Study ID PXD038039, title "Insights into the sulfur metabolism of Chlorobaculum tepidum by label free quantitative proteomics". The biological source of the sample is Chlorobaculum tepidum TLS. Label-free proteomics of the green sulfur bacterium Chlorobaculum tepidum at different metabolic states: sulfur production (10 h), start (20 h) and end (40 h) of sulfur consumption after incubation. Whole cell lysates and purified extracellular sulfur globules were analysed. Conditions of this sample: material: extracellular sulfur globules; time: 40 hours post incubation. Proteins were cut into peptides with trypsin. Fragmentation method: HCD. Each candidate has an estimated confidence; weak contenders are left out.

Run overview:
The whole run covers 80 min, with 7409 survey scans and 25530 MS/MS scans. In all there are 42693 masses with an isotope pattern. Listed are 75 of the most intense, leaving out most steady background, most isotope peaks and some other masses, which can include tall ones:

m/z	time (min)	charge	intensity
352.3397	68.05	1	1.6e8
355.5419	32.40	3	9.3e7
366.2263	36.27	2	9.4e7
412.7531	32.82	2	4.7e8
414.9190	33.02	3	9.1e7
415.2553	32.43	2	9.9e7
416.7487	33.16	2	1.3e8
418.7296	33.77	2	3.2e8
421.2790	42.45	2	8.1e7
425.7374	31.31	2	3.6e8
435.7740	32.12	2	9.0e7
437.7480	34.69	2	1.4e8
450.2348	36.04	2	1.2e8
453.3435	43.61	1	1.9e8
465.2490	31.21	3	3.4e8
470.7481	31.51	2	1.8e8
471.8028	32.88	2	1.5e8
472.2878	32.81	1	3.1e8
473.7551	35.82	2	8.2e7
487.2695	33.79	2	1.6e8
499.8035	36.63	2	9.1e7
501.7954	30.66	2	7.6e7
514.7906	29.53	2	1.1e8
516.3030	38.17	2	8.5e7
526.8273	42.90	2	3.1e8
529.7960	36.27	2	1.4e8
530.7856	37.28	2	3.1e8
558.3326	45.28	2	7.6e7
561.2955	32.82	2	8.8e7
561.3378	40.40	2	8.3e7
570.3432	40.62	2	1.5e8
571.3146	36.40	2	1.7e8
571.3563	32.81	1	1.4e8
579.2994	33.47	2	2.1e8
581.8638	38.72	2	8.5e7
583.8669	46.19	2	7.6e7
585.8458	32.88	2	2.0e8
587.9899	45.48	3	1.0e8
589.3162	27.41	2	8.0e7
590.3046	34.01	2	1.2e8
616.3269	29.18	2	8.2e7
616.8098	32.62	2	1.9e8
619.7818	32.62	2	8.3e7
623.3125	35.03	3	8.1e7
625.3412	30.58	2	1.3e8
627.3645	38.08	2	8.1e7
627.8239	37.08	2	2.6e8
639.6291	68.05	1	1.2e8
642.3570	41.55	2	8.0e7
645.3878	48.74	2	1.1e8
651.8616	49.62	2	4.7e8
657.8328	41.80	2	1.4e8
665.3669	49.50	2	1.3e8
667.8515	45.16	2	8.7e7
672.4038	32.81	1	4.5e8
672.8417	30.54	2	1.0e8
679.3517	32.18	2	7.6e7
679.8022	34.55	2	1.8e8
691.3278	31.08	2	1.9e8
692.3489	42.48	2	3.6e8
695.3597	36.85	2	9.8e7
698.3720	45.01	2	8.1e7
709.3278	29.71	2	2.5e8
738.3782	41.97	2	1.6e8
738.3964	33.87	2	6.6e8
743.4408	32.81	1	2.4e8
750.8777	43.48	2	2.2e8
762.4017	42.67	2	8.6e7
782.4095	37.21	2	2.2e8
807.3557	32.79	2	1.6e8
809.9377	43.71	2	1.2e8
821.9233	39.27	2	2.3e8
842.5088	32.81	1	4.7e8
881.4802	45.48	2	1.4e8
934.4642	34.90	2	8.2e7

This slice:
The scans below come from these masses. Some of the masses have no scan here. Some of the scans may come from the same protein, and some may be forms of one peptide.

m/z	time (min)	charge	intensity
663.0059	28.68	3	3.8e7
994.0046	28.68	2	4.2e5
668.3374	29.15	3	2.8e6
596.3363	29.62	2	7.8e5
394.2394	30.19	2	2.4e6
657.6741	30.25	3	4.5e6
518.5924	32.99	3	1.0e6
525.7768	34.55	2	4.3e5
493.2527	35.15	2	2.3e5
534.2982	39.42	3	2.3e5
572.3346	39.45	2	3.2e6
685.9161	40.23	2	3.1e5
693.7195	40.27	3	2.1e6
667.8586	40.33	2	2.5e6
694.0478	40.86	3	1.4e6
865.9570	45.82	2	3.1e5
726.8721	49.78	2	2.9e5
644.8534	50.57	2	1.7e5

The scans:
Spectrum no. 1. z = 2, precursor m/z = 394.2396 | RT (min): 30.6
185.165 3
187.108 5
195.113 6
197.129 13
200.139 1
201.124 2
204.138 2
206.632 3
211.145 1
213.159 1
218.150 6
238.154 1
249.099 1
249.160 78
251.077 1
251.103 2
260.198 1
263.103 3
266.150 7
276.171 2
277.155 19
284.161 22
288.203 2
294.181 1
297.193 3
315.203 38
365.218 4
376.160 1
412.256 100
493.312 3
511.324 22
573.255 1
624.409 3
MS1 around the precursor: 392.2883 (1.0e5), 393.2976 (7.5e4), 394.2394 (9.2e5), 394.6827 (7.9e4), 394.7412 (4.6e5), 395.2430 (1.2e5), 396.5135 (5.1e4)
Proposed sequence: YIVPPAK
Certainty: 99%
From: Cytochrome b6-f complex iron-sulfur subunit (petC, Q9F722)
Fragment annotation:
412.256 → y4
249.160 → a2
315.203 → y3
511.324 → y5
277.155 → b2
197.129 → VP internal
266.150 → PPA internal
218.150 → y2
195.113 → PP internal
365.218 → VPPA internal
185.165 → IV-28 internal
206.632 → y4(2+)
624.409 → y6
297.193 → y3-18
201.124 → y2-17
200.139 → y2-18
213.159 → IV internal
294.181 → VPP internal

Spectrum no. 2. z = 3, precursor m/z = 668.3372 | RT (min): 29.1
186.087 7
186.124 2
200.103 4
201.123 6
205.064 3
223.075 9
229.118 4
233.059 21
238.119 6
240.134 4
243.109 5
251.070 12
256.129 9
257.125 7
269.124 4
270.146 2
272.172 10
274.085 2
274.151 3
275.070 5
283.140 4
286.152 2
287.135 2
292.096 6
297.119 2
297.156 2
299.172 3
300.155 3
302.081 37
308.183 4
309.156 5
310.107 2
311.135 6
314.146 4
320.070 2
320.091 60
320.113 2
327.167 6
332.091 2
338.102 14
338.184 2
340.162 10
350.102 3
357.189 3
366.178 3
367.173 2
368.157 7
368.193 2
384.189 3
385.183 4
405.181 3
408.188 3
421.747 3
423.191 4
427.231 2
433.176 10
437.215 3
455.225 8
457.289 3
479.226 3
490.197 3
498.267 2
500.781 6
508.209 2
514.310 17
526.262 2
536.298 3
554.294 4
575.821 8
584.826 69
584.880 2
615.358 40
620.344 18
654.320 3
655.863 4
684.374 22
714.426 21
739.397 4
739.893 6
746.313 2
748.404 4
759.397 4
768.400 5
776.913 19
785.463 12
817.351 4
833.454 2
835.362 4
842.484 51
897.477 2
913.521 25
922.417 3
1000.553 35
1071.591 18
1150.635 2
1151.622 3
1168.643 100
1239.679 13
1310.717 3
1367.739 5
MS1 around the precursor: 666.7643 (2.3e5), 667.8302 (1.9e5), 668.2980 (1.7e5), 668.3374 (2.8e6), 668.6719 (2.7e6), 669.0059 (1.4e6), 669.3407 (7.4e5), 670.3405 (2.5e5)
Proposed sequence: M(diox)SSLGQGAAPASAGAVTGGKPR
Certainty: 90%
From: Cytochrome b6-f complex iron-sulfur subunit (petC, Q9F722)
Fragment annotation:
1168.643 → y13
584.826 → y13(2+)
320.091 → b3-18
842.484 → y9
615.358 → y6
1000.553 → y11
913.521 → y10
684.374 → y16(2+)
714.426 → y7
233.059 → b2-18
776.913 → y18(2+)
620.344 → y14(2+)
1071.591 → y12
514.310 → y5
338.102 → b3
1239.679 → y14
251.070 → b2
785.463 → y8
433.176 → b4-18
272.172 → y2
223.075 → a2
256.129 → PAS internal
575.821 → y13-18(2+)
455.225 → PASAGA internal
186.087 → GQ internal
257.125 → QGA internal
327.167 → APAS internal
238.119 → PAS-18 internal
500.781 → y11(2+)
201.123 → SL internal
739.893 → y17-17(2+)
1367.739 → y16
243.109 → GQG internal
768.400 → y18-17(2+)
748.404 → y17(2+)
200.103 → GAA internal
817.351 → b9-18
835.362 → b9
240.134 → AAP internal
655.863 → y15(2+)
314.146 → GQGA internal
739.397 → y17-18(2+)
308.183 → y6(2+)
1151.622 → y13-17
457.289 → y4
536.298 → y12(2+)
299.172 → LGQ internal
1310.717 → y15
384.189 → PASAG internal
490.197 → b5-18
421.747 → y9(2+)
297.156 → GAAP internal
287.135 → ASAG internal
833.454 → y19(2+)
310.107 → a3
508.209 → b5
186.124 → GK internal
1150.635 → y13-18
746.313 → b8-18

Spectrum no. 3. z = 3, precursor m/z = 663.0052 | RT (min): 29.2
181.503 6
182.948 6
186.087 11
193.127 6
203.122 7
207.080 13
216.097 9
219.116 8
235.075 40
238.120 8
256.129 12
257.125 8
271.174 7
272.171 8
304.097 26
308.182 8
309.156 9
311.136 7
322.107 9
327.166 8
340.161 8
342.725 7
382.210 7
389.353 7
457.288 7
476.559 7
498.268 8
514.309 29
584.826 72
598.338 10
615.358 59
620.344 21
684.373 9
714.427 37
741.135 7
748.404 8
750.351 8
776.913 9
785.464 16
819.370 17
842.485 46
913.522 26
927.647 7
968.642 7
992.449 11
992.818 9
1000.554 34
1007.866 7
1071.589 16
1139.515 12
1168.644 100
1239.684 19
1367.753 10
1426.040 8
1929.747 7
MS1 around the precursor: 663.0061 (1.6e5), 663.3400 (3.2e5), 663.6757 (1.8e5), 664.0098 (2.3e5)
Against scan 2, this peptide measures about 16.00 Da lighter. Recurring here: that scan's y12, y13, y13(2+), y14, y14(2+), y16(2+), y17(2+) and y18(2+). Moved by the same mass: scan 2's b2 to 235.075, b3 to 322.107, b9 to 819.370.
Proposed sequence: M(ox)SSLGQGAAPASAGAVTGGKPR
Certainty: 99%
From: Cytochrome b6-f complex iron-sulfur subunit (petC, Q9F722)
Fragment annotation:
1168.644 → y13
584.826 → y13(2+)
615.358 → y6
842.485 → y9
235.075 → b2
714.427 → y7
1000.554 → y11
514.309 → y5
913.522 → y10
304.097 → b3-18
620.344 → y14(2+)
1239.684 → y14
819.370 → b9
785.464 → y8
1071.589 → y12
207.080 → a2
256.129 → PAS internal
186.087 → GQ internal
322.107 → b3
216.097 → SAG internal
684.373 → y16(2+)
776.913 → y18(2+)
327.166 → APAS internal
748.404 → y17(2+)
257.125 → QGA internal
308.182 → y6(2+)
272.171 → y2
238.120 → PAS-18 internal
457.288 → y4

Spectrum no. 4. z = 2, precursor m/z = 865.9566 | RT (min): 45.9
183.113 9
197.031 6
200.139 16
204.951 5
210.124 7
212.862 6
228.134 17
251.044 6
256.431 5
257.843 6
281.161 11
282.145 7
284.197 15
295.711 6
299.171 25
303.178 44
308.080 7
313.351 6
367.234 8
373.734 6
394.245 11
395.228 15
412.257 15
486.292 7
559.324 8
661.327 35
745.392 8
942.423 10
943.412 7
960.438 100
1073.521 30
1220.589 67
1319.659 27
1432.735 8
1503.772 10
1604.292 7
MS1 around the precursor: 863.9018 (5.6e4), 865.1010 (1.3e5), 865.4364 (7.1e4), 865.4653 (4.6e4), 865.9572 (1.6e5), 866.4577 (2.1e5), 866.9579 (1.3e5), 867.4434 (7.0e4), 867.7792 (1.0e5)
Proposed sequence: QVALVFLPSDSGVDGAR
Certainty: 99%
From: BchE/P-methylase family protein (CT0072, Q8KG96)
Fragment annotation:
960.438 → y10
1220.589 → y12
303.178 → y3
661.327 → y7
1073.521 → y11
1319.659 → y13
299.171 → b3
228.134 → b2
200.139 → a2
284.197 → VAL internal
412.257 → b4
395.228 → b4-17
281.161 → b3-18
394.245 → b4-18
1503.772 → y15
942.423 → y10-18
1432.735 → y14
943.412 → y10-17
210.124 → b2-18
282.145 → b3-17

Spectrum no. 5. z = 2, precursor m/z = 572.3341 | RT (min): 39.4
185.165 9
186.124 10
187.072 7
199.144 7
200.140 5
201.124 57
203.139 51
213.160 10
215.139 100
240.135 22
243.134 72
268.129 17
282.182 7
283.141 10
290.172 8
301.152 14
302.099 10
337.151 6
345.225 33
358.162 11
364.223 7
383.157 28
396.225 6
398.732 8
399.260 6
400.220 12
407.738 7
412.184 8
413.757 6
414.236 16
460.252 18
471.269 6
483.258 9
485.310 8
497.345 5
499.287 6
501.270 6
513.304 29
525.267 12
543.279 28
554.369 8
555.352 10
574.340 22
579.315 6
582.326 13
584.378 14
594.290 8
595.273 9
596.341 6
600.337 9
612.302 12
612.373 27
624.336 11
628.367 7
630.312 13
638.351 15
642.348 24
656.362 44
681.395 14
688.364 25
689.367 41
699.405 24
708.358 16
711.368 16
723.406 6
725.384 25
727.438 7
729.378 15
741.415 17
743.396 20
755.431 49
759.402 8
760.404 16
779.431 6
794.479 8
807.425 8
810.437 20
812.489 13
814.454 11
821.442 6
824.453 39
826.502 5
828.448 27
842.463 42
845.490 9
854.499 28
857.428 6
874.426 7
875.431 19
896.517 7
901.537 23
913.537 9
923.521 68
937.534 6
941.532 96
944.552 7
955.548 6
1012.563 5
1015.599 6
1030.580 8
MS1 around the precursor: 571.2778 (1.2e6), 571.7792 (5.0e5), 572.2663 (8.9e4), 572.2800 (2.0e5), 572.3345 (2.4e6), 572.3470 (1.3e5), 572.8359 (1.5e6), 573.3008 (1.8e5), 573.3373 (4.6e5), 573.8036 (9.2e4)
Proposed sequence: IEDGKIVVSIA
Certainty: 99%
From: Cytochrome b6-f complex iron-sulfur subunit (petC, Q9F722)
Fragment annotation:
215.139 → a2
941.532 → b9
243.134 → b2
923.521 → b9-18
203.139 → y2
755.431 → b7
656.362 → b6
854.499 → b8
543.279 → b5
901.537 → y9
414.236 → DGKI internal
638.351 → b6-18
301.152 → DGK internal
525.267 → b5-18
358.162 → b3
302.099 → EDG internal
913.537 → a9
1030.580 → y10
290.172 → y3
727.438 → a7
628.367 → a6
471.269 → b9(2+)
399.260 → IVVS internal
1012.563 → y10-18
826.502 → a8

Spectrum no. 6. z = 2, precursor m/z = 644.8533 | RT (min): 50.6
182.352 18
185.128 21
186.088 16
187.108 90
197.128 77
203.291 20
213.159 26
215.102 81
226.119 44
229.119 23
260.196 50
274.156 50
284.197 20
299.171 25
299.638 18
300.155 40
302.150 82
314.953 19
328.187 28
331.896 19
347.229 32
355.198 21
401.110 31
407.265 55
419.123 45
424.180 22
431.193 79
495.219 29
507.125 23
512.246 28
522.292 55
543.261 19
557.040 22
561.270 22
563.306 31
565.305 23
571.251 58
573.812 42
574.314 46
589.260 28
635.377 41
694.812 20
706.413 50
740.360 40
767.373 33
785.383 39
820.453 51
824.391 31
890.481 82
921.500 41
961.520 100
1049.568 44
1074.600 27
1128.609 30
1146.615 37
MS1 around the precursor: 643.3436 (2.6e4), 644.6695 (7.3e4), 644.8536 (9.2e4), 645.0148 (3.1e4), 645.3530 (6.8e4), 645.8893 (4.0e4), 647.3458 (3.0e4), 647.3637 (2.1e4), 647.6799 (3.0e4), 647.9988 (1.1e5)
Proposed sequence: DVLADLVTDSLK
Certainty: 99%
From: BchE/P-methylase family protein (CT0072, Q8KG96)
Fragment annotation:
961.520 → y9
187.108 → a2
890.481 → y8
215.102 → b2
260.196 → y2
300.155 → LAD internal
347.229 → y3
563.306 → y5
328.187 → b3
1074.600 → y10
284.197 → VLA internal

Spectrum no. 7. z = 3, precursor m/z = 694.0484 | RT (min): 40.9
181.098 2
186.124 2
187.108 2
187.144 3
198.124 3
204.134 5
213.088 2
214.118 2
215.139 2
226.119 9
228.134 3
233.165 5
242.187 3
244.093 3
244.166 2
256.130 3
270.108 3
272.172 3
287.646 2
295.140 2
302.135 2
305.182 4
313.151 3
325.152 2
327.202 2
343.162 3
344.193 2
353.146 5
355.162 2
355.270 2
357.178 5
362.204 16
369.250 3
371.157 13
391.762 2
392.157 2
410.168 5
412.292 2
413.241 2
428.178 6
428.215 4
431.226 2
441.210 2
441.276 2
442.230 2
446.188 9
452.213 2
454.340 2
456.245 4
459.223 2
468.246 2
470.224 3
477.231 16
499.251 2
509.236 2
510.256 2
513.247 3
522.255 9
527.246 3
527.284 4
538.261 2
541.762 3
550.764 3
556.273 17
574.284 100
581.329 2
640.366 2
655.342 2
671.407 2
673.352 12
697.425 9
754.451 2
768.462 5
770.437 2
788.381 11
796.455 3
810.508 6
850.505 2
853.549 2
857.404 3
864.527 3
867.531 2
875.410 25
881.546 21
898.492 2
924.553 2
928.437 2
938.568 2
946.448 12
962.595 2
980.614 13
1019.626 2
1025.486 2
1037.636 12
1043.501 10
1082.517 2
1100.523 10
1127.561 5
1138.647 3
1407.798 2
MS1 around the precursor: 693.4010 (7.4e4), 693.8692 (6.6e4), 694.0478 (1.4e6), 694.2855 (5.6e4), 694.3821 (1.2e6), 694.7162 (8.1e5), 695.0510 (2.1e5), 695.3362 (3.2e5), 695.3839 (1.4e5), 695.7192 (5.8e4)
Proposed sequence: IKIVNELAVGPASDVPN(deam)GTGK
Certainty: 99%
From: Cytochrome b6-f complex iron-sulfur subunit (petC, Q9F722)
Fragment annotation:
574.284 → y6
875.410 → y9
881.546 → b8
556.273 → y6-18
477.231 → y5
362.204 → y4
371.157 → PASD internal
980.614 → b9
673.352 → y7
946.448 → y10
1037.636 → b10
788.381 → y8
1043.501 → y11
1100.523 → y12
522.255 → y11(2+)
697.425 → b6
226.119 → GPA internal
428.178 → PN(deam)GTG internal
810.508 → b7
204.134 → y2
357.178 → NEL internal
305.182 → y3
428.215 → NELA internal
456.245 → IVNE internal
242.187 → b2
513.247 → y11-18(2+)
470.224 → PASDV internal
244.093 → NE internal
256.130 → PAS internal
270.108 → PN(deam)G internal
864.527 → b8-17
343.162 → VNE internal
228.134 → AVG internal
857.404 → y9-18
313.151 → GPAS internal
541.762 → y12-18(2+)
550.764 → y12(2+)
344.193 → y4-18
454.340 → b4
325.152 → VNE-18 internal
441.276 → b8(2+)
214.118 → VN internal
287.646 → y6(2+)
355.270 → b3
1082.517 → y12-18
962.595 → b9-18
928.437 → y10-18
853.549 → a8
655.342 → y7-18
327.202 → IVN internal
186.124 → y2-18
1025.486 → y11-18
459.223 → y5-18
1019.626 → b10-18
187.108 → y2-17
302.135 → SDV internal
213.088 → PN(deam) internal
413.241 → ELAV internal

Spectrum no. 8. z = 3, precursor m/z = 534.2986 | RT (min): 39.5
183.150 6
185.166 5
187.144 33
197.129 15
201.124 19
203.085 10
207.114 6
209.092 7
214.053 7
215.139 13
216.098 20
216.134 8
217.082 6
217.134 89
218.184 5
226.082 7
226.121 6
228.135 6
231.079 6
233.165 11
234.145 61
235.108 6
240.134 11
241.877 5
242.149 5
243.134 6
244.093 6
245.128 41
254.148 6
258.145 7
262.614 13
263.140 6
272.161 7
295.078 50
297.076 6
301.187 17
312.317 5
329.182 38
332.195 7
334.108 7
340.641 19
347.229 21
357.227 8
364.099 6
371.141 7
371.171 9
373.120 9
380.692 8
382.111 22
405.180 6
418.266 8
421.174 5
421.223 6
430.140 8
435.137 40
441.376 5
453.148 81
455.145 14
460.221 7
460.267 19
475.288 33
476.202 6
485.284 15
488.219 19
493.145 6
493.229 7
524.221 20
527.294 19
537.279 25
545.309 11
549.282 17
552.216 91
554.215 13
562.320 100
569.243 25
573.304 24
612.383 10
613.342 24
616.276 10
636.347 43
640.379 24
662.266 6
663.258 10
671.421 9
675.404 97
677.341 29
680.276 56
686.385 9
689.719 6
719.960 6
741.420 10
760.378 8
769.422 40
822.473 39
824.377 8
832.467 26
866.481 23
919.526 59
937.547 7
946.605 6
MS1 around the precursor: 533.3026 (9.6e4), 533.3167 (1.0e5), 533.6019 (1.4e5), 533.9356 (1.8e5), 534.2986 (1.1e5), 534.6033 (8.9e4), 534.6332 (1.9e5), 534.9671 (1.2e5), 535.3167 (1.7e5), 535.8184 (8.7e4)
Proposed sequence: LREAGIEPVVSQFR
Certainty: 90%
From: Esterase/lipase, putative (CT2087, Q8KAR8)
Fragment annotation:
636.347 → y5
769.422 → b7
832.467 → y7
537.279 → y4
640.379 → b6
866.481 → b8
527.294 → b5
612.383 → a6

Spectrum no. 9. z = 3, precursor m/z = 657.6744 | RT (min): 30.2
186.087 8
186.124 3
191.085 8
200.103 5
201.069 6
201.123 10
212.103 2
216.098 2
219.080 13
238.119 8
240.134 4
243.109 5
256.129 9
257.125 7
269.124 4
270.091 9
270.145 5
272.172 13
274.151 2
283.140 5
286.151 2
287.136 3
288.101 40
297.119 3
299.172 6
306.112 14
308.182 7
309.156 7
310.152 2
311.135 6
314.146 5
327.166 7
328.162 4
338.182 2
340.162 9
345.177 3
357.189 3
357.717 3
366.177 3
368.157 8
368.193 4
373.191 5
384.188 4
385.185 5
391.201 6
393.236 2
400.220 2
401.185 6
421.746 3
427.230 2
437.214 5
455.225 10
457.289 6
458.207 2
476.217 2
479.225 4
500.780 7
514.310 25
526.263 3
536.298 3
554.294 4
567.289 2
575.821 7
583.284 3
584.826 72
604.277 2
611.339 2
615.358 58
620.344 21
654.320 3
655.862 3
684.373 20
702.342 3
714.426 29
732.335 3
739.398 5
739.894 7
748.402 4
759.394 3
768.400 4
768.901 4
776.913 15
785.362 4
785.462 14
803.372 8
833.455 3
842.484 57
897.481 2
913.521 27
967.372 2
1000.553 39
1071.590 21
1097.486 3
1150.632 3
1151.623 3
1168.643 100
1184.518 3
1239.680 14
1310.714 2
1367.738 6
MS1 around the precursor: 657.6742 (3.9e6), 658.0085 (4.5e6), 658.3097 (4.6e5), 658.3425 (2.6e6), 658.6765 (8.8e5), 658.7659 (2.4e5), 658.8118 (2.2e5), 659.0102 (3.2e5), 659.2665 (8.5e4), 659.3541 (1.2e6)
Relative to scan 3, the neutral mass is about 15.99 Da lighter. The peaks in common include scan 3's y12, y13, y13(2+), y14, y14(2+), y16(2+), y17(2+) and y18(2+). Shifted by that mass: that scan's b2 to 219.080, b3 to 306.112, b9 to 803.372.
Proposed sequence: MSSLGQGAAPASAGAVTGGKPR
Certainty: 99%
From: Cytochrome b6-f complex iron-sulfur subunit (petC, Q9F722)
Fragment annotation:
1168.643 → y13
584.826 → y13(2+)
615.358 → y6
842.484 → y9
288.101 → b3-18
1000.553 → y11
714.426 → y7
913.521 → y10
514.310 → y5
1071.590 → y12
620.344 → y14(2+)
684.373 → y16(2+)
776.913 → y18(2+)
1239.680 → y14
785.462 → y8
306.112 → b3
219.080 → b2
272.172 → y2
201.123 → SL internal
455.225 → PASAGA internal
256.129 → PAS internal
803.372 → b9
186.087 → GQ internal
191.085 → a2
238.119 → PAS-18 internal
327.166 → APAS internal
739.894 → y17-17(2+)
575.821 → y13-18(2+)
257.125 → QGA internal
500.780 → y11(2+)
308.182 → y6(2+)
1367.738 → y16
299.172 → LGQ internal
201.069 → b2-18
401.185 → b4-18
457.289 → y4
200.103 → GAA internal
243.109 → GQG internal
739.398 → y17-18(2+)
314.146 → GQGA internal
384.188 → PASAG internal
748.402 → y17(2+)
240.134 → AAP internal
785.362 → b9-18
768.901 → y18-17(2+)+i
768.400 → y18-17(2+)
328.162 → QGAA internal
1151.623 → y13-17
655.862 → y15(2+)
421.746 → y9(2+)
345.177 → SSLG internal
1150.632 → y13-18
536.298 → y12(2+)
186.124 → GK internal
287.136 → ASAG internal
732.335 → b8
833.455 → y19(2+)
357.717 → y7(2+)
1310.714 → y15
476.217 → b5
216.098 → SAG internal
604.277 → b6
458.207 → b5-18
611.339 → y14-18(2+)
393.236 → y8(2+)

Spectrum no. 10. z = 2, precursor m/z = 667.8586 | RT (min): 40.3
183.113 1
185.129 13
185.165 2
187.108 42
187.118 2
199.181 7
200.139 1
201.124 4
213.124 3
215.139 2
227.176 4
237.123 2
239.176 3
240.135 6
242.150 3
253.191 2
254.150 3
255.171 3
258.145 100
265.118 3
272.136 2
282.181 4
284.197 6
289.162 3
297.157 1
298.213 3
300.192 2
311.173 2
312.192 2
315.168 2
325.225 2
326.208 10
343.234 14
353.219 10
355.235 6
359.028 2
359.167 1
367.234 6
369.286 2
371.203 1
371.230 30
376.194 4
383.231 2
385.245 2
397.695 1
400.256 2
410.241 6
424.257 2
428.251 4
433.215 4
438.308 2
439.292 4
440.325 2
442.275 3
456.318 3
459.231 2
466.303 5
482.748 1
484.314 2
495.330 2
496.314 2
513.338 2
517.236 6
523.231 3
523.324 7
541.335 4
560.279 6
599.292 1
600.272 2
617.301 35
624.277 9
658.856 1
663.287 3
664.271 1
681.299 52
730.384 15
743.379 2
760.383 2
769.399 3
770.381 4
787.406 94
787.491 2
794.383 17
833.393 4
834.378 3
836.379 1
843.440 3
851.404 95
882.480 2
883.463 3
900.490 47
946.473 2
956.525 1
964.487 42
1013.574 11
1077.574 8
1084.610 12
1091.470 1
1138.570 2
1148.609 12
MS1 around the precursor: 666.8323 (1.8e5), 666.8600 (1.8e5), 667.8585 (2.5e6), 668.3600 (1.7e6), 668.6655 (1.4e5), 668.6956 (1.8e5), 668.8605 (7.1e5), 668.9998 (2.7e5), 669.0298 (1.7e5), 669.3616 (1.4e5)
Proposed sequence: SVALLGIGTM(ox)SNR
Certainty: 99%
From: 1-deoxy-D-xylulose-5-phosphate synthase (dxs, Q8KFI9)
Fragment annotation:
258.145 → b3
851.404 → y8
787.406 → y8-64
681.299 → y6
900.490 → y9-64
964.487 → y9
187.108 → b2
617.301 → y6-64
371.230 → b4
794.383 → y7
730.384 → y7-64
343.234 → a4
185.129 → AL internal
1084.610 → y11-64
1148.609 → y11
1013.574 → y10-64
353.219 → b4-18
624.277 → y5
1077.574 → y10
523.324 → b6-18
199.181 → LL-28 internal
284.197 → VAL internal
240.135 → b3-18
560.279 → y5-64
355.235 → ALLG internal
466.303 → b5-18
227.176 → LL internal
541.335 → b6
376.194 → y3
833.393 → y8-18
523.231 → y4
456.318 → a5
289.162 → y2
834.378 → y8-17
298.213 → ALL internal
663.287 → y6-18
484.314 → b5
946.473 → y9-18
513.338 → a6
459.231 → y4-64
272.136 → y2-17
482.748 → y9(2+)
359.167 → y3-17
664.271 → y6-17
397.695 → y7(2+)
658.856 → precursor-18(2+)

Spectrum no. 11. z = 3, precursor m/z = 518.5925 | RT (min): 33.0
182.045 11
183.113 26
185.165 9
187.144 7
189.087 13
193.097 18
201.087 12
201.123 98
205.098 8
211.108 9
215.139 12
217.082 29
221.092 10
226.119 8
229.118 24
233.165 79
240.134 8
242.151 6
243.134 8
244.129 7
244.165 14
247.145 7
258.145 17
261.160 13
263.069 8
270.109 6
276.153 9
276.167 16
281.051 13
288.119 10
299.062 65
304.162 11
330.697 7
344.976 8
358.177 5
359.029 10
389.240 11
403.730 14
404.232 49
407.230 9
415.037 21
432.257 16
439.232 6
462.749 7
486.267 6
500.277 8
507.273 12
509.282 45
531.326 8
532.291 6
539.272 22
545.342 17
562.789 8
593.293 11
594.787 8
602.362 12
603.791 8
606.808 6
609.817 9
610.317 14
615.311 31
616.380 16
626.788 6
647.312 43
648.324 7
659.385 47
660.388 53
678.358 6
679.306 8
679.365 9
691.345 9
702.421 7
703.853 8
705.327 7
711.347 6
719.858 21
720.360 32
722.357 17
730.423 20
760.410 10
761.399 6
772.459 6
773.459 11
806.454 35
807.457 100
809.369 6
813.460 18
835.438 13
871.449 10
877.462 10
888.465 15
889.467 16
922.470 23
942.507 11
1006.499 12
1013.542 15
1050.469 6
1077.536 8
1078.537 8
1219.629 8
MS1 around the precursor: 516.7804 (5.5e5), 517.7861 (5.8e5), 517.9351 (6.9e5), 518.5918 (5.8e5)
Proposed sequence: FLSEAEM(ox)NALKER
Certainty: 99%
From: Aspartate--tRNA(Asp/Asn) ligase (aspS, Q8KCT7)
Fragment annotation:
233.165 → a2
647.312 → y11(2+)
615.311 → y11-64(2+)
539.272 → y9(2+)
730.423 → y6
813.460 → y7-64
545.342 → y4
432.257 → y3
616.380 → y5
1013.542 → y9-64
261.160 → b2
1006.499 → y8
507.273 → y9-64(2+)
942.507 → y8-64
304.162 → y2
877.462 → y7
407.230 → y7-64(2+)
1078.537 → y9+i
603.791 → y10(2+)
1077.536 → y9
703.853 → y12(2+)
594.787 → y10-18(2+)
439.232 → y7(2+)

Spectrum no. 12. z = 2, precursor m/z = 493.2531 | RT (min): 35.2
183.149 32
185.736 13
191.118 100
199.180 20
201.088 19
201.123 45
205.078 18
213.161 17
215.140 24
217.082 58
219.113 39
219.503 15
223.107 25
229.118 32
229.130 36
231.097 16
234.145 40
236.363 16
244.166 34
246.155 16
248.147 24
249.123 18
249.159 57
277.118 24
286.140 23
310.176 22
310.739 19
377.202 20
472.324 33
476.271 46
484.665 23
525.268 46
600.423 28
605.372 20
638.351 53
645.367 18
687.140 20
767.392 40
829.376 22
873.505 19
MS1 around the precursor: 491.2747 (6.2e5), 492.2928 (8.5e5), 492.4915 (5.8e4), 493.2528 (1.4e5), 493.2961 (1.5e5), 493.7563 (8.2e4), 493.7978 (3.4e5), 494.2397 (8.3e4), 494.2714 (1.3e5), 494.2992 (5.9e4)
Proposed sequence: AFEIAGYSK
Certainty: 99%
From: Aspartate--tRNA(Asp/Asn) ligase (aspS, Q8KCT7)
Fragment annotation:
191.118 → a2
638.351 → y6
525.268 → y5
767.392 → y7
234.145 → y2
219.113 → b2

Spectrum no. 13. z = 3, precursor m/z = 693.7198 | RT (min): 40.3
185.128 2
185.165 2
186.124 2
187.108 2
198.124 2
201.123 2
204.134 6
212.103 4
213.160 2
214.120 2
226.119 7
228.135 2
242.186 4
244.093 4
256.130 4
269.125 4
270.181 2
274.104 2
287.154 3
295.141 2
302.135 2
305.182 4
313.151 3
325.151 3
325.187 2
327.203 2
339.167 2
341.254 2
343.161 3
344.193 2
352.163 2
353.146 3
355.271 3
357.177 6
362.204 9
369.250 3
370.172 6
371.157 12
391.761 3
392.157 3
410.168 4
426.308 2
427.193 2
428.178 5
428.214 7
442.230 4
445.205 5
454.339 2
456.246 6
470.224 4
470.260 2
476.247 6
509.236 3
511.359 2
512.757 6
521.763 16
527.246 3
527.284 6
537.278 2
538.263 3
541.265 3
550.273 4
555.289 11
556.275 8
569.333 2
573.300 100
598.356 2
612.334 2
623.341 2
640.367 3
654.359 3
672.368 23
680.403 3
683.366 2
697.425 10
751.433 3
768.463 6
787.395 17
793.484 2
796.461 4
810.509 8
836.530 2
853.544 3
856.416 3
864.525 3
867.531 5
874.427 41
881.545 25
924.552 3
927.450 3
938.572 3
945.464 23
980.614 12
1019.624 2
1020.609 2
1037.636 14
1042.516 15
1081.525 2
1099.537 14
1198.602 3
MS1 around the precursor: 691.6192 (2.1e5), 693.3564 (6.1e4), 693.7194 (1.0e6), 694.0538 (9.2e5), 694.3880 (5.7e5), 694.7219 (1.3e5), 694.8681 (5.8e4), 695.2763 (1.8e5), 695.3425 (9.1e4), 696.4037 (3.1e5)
Compared with scan 7, the neutral mass is about 0.99 Da lighter. The peaks in common include scan 7's b6, b7, b8, b9, b10, y2, y3 and y4. Shifted by that mass, divided by the ion's charge: that scan's y5 to 476.247, y6 to 573.300, y6(2+) to 287.154, y7 to 672.368, y8 to 787.395.
Proposed sequence: IKIVNELAVGPASDVPNGTGK
Certainty: 99%
From: Cytochrome b6-f complex iron-sulfur subunit (petC, Q9F722)
Fragment annotation:
573.300 → y6
874.427 → y9
881.545 → b8
672.368 → y7
945.464 → y10
787.395 → y8
521.763 → y11(2+)
1042.516 → y11
1037.636 → b10
1099.537 → y12
371.157 → PASD internal
980.614 → b9
555.289 → y6-18
697.425 → b6
362.204 → y4
556.275 → y6-17
810.509 → b7
226.119 → GPA internal
428.214 → NELA internal
204.134 → y2
456.246 → IVNE internal
357.177 → NEL internal
370.172 → PNGT internal
476.247 → y5
512.757 → y11-18(2+)
305.182 → y3
256.130 → PAS internal
470.224 → PASDV internal
244.093 → NE internal
242.186 → b2
550.273 → y12(2+)
269.125 → PNG internal
212.103 → PN internal
343.161 → VNE internal
287.154 → y6(2+)
313.151 → GPAS internal
864.525 → b8-17
541.265 → y12-18(2+)
856.416 → y9-18
355.271 → b3
927.450 → y10-18
1198.602 → y13
654.359 → y7-18
325.151 → VNE-18 internal
680.403 → b6-17
186.124 → y2-18
344.193 → y4-18
341.254 → KIV internal
427.193 → PNGTG internal
228.135 → AVG internal
1020.609 → b10-17
327.203 → IVN internal
325.187 → AVGP internal
454.339 → b4
793.484 → b7-17
187.108 → y2-17
339.167 → NEL-18 internal
185.165 → IV-28 internal
1019.624 → b10-18
185.128 → LA internal
274.104 → ASD internal
213.160 → IV internal
1081.525 → y12-18
302.135 → SDV internal
214.120 → VN internal

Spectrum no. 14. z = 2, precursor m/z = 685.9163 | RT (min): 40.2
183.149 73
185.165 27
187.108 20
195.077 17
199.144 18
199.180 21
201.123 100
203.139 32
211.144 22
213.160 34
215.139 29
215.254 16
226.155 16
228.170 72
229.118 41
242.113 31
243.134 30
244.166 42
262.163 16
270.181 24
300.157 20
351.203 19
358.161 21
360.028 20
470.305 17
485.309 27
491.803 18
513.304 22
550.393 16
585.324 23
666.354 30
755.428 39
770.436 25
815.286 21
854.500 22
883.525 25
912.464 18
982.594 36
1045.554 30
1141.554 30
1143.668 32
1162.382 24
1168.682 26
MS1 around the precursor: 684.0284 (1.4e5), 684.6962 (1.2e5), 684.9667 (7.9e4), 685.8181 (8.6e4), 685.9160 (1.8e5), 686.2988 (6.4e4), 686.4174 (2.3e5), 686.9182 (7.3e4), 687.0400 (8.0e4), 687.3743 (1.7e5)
Against scan 5, the neutral mass is about 227.16 Da heavier. Shared peaks include scan 5's y2. Shifted by that mass: scan 5's b2 to 470.305 (b4 here), b3 to 585.324 (b5 here), b5 to 770.436 (b7 here), b6 to 883.525 (b8 here), b7 to 982.594 (b9 here).
Proposed sequence: VKIEDGKIVVSIA
Certainty: 99%
From: Cytochrome b6-f complex iron-sulfur subunit (petC, Q9F722)
Fragment annotation:
228.170 → b2
982.594 → b9
203.139 → y2
1143.668 → y11
1168.682 → b11
770.436 → b7
883.525 → b8
585.324 → b5
211.144 → b2-17
358.161 → IED internal
491.803 → b9(2+)
470.305 → b4

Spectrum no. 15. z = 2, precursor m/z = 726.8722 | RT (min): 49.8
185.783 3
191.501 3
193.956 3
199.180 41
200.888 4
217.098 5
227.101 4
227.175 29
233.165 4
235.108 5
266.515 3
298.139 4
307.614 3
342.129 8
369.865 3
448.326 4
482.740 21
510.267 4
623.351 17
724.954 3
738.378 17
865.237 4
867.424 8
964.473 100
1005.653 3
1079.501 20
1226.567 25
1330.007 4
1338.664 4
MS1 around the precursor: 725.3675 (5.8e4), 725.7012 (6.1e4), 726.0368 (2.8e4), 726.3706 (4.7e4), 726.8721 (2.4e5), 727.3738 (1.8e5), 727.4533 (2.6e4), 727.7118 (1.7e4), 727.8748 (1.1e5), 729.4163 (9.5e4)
Proposed sequence: LLFDPEDITSFR
Certainty: 99%
From: BchE/P-methylase family protein (CT0072, Q8KG96)
Fragment annotation:
964.473 → y8
199.180 → a2
227.175 → b2
1226.567 → y10
482.740 → y8(2+)
1079.501 → y9
623.351 → y5
738.378 → y6
867.424 → y7
342.129 → DPE internal
217.098 → SF-18 internal
235.108 → SF internal
510.267 → y4
227.101 → PE internal

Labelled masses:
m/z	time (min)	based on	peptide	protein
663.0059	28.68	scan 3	M(ox)SSLGQGAAPASAGAVTGGKPR	petC
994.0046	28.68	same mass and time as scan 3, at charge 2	M(ox)SSLGQGAAPASAGAVTGGKPR	petC
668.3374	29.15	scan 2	M(diox)SSLGQGAAPASAGAVTGGKPR	petC
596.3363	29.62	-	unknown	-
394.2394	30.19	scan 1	YIVPPAK	petC
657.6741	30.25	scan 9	MSSLGQGAAPASAGAVTGGKPR	petC
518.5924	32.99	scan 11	FLSEAEM(ox)NALKER	aspS
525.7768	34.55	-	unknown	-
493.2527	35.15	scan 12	AFEIAGYSK	aspS
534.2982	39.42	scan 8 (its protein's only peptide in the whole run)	LREAGIEPVVSQFR	Esterase/lipase, putative (Q8KAR8) (rests on one peptide)
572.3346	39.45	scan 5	IEDGKIVVSIA	petC
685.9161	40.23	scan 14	VKIEDGKIVVSIA	petC
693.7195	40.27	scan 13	IKIVNELAVGPASDVPNGTGK	petC
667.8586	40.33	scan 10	SVALLGIGTM(ox)SNR	dxs
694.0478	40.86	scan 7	IKIVNELAVGPASDVPN(deam)GTGK	petC
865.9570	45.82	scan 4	QVALVFLPSDSGVDGAR	BchE/P-methylase family protein (Q8KG96)
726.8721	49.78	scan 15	LLFDPEDITSFR	BchE/P-methylase family protein (Q8KG96)
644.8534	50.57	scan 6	DVLADLVTDSLK	BchE/P-methylase family protein (Q8KG96)

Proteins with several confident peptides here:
- Scans 1, 2, 3, 5, 7, 9, 13 and 14: 5 peptides of Cytochrome b6-f complex iron-sulfur subunit (petC, Q9F722). These scans cover residues 13-34, 71-77, 79-99 and 169-181 of its 181 residues.
- Scans 4, 6 and 15: 3 peptides of BchE/P-methylase family protein (CT0072, Q8KG96). These scans cover residues 6-22, 147-158 and 384-395 of its 473 residues.
- Scans 11 and 12: 2 peptides of Aspartate--tRNA(Asp/Asn) ligase (aspS, Q8KCT7). These scans cover residues 384-396 and 512-520 of its 603 residues.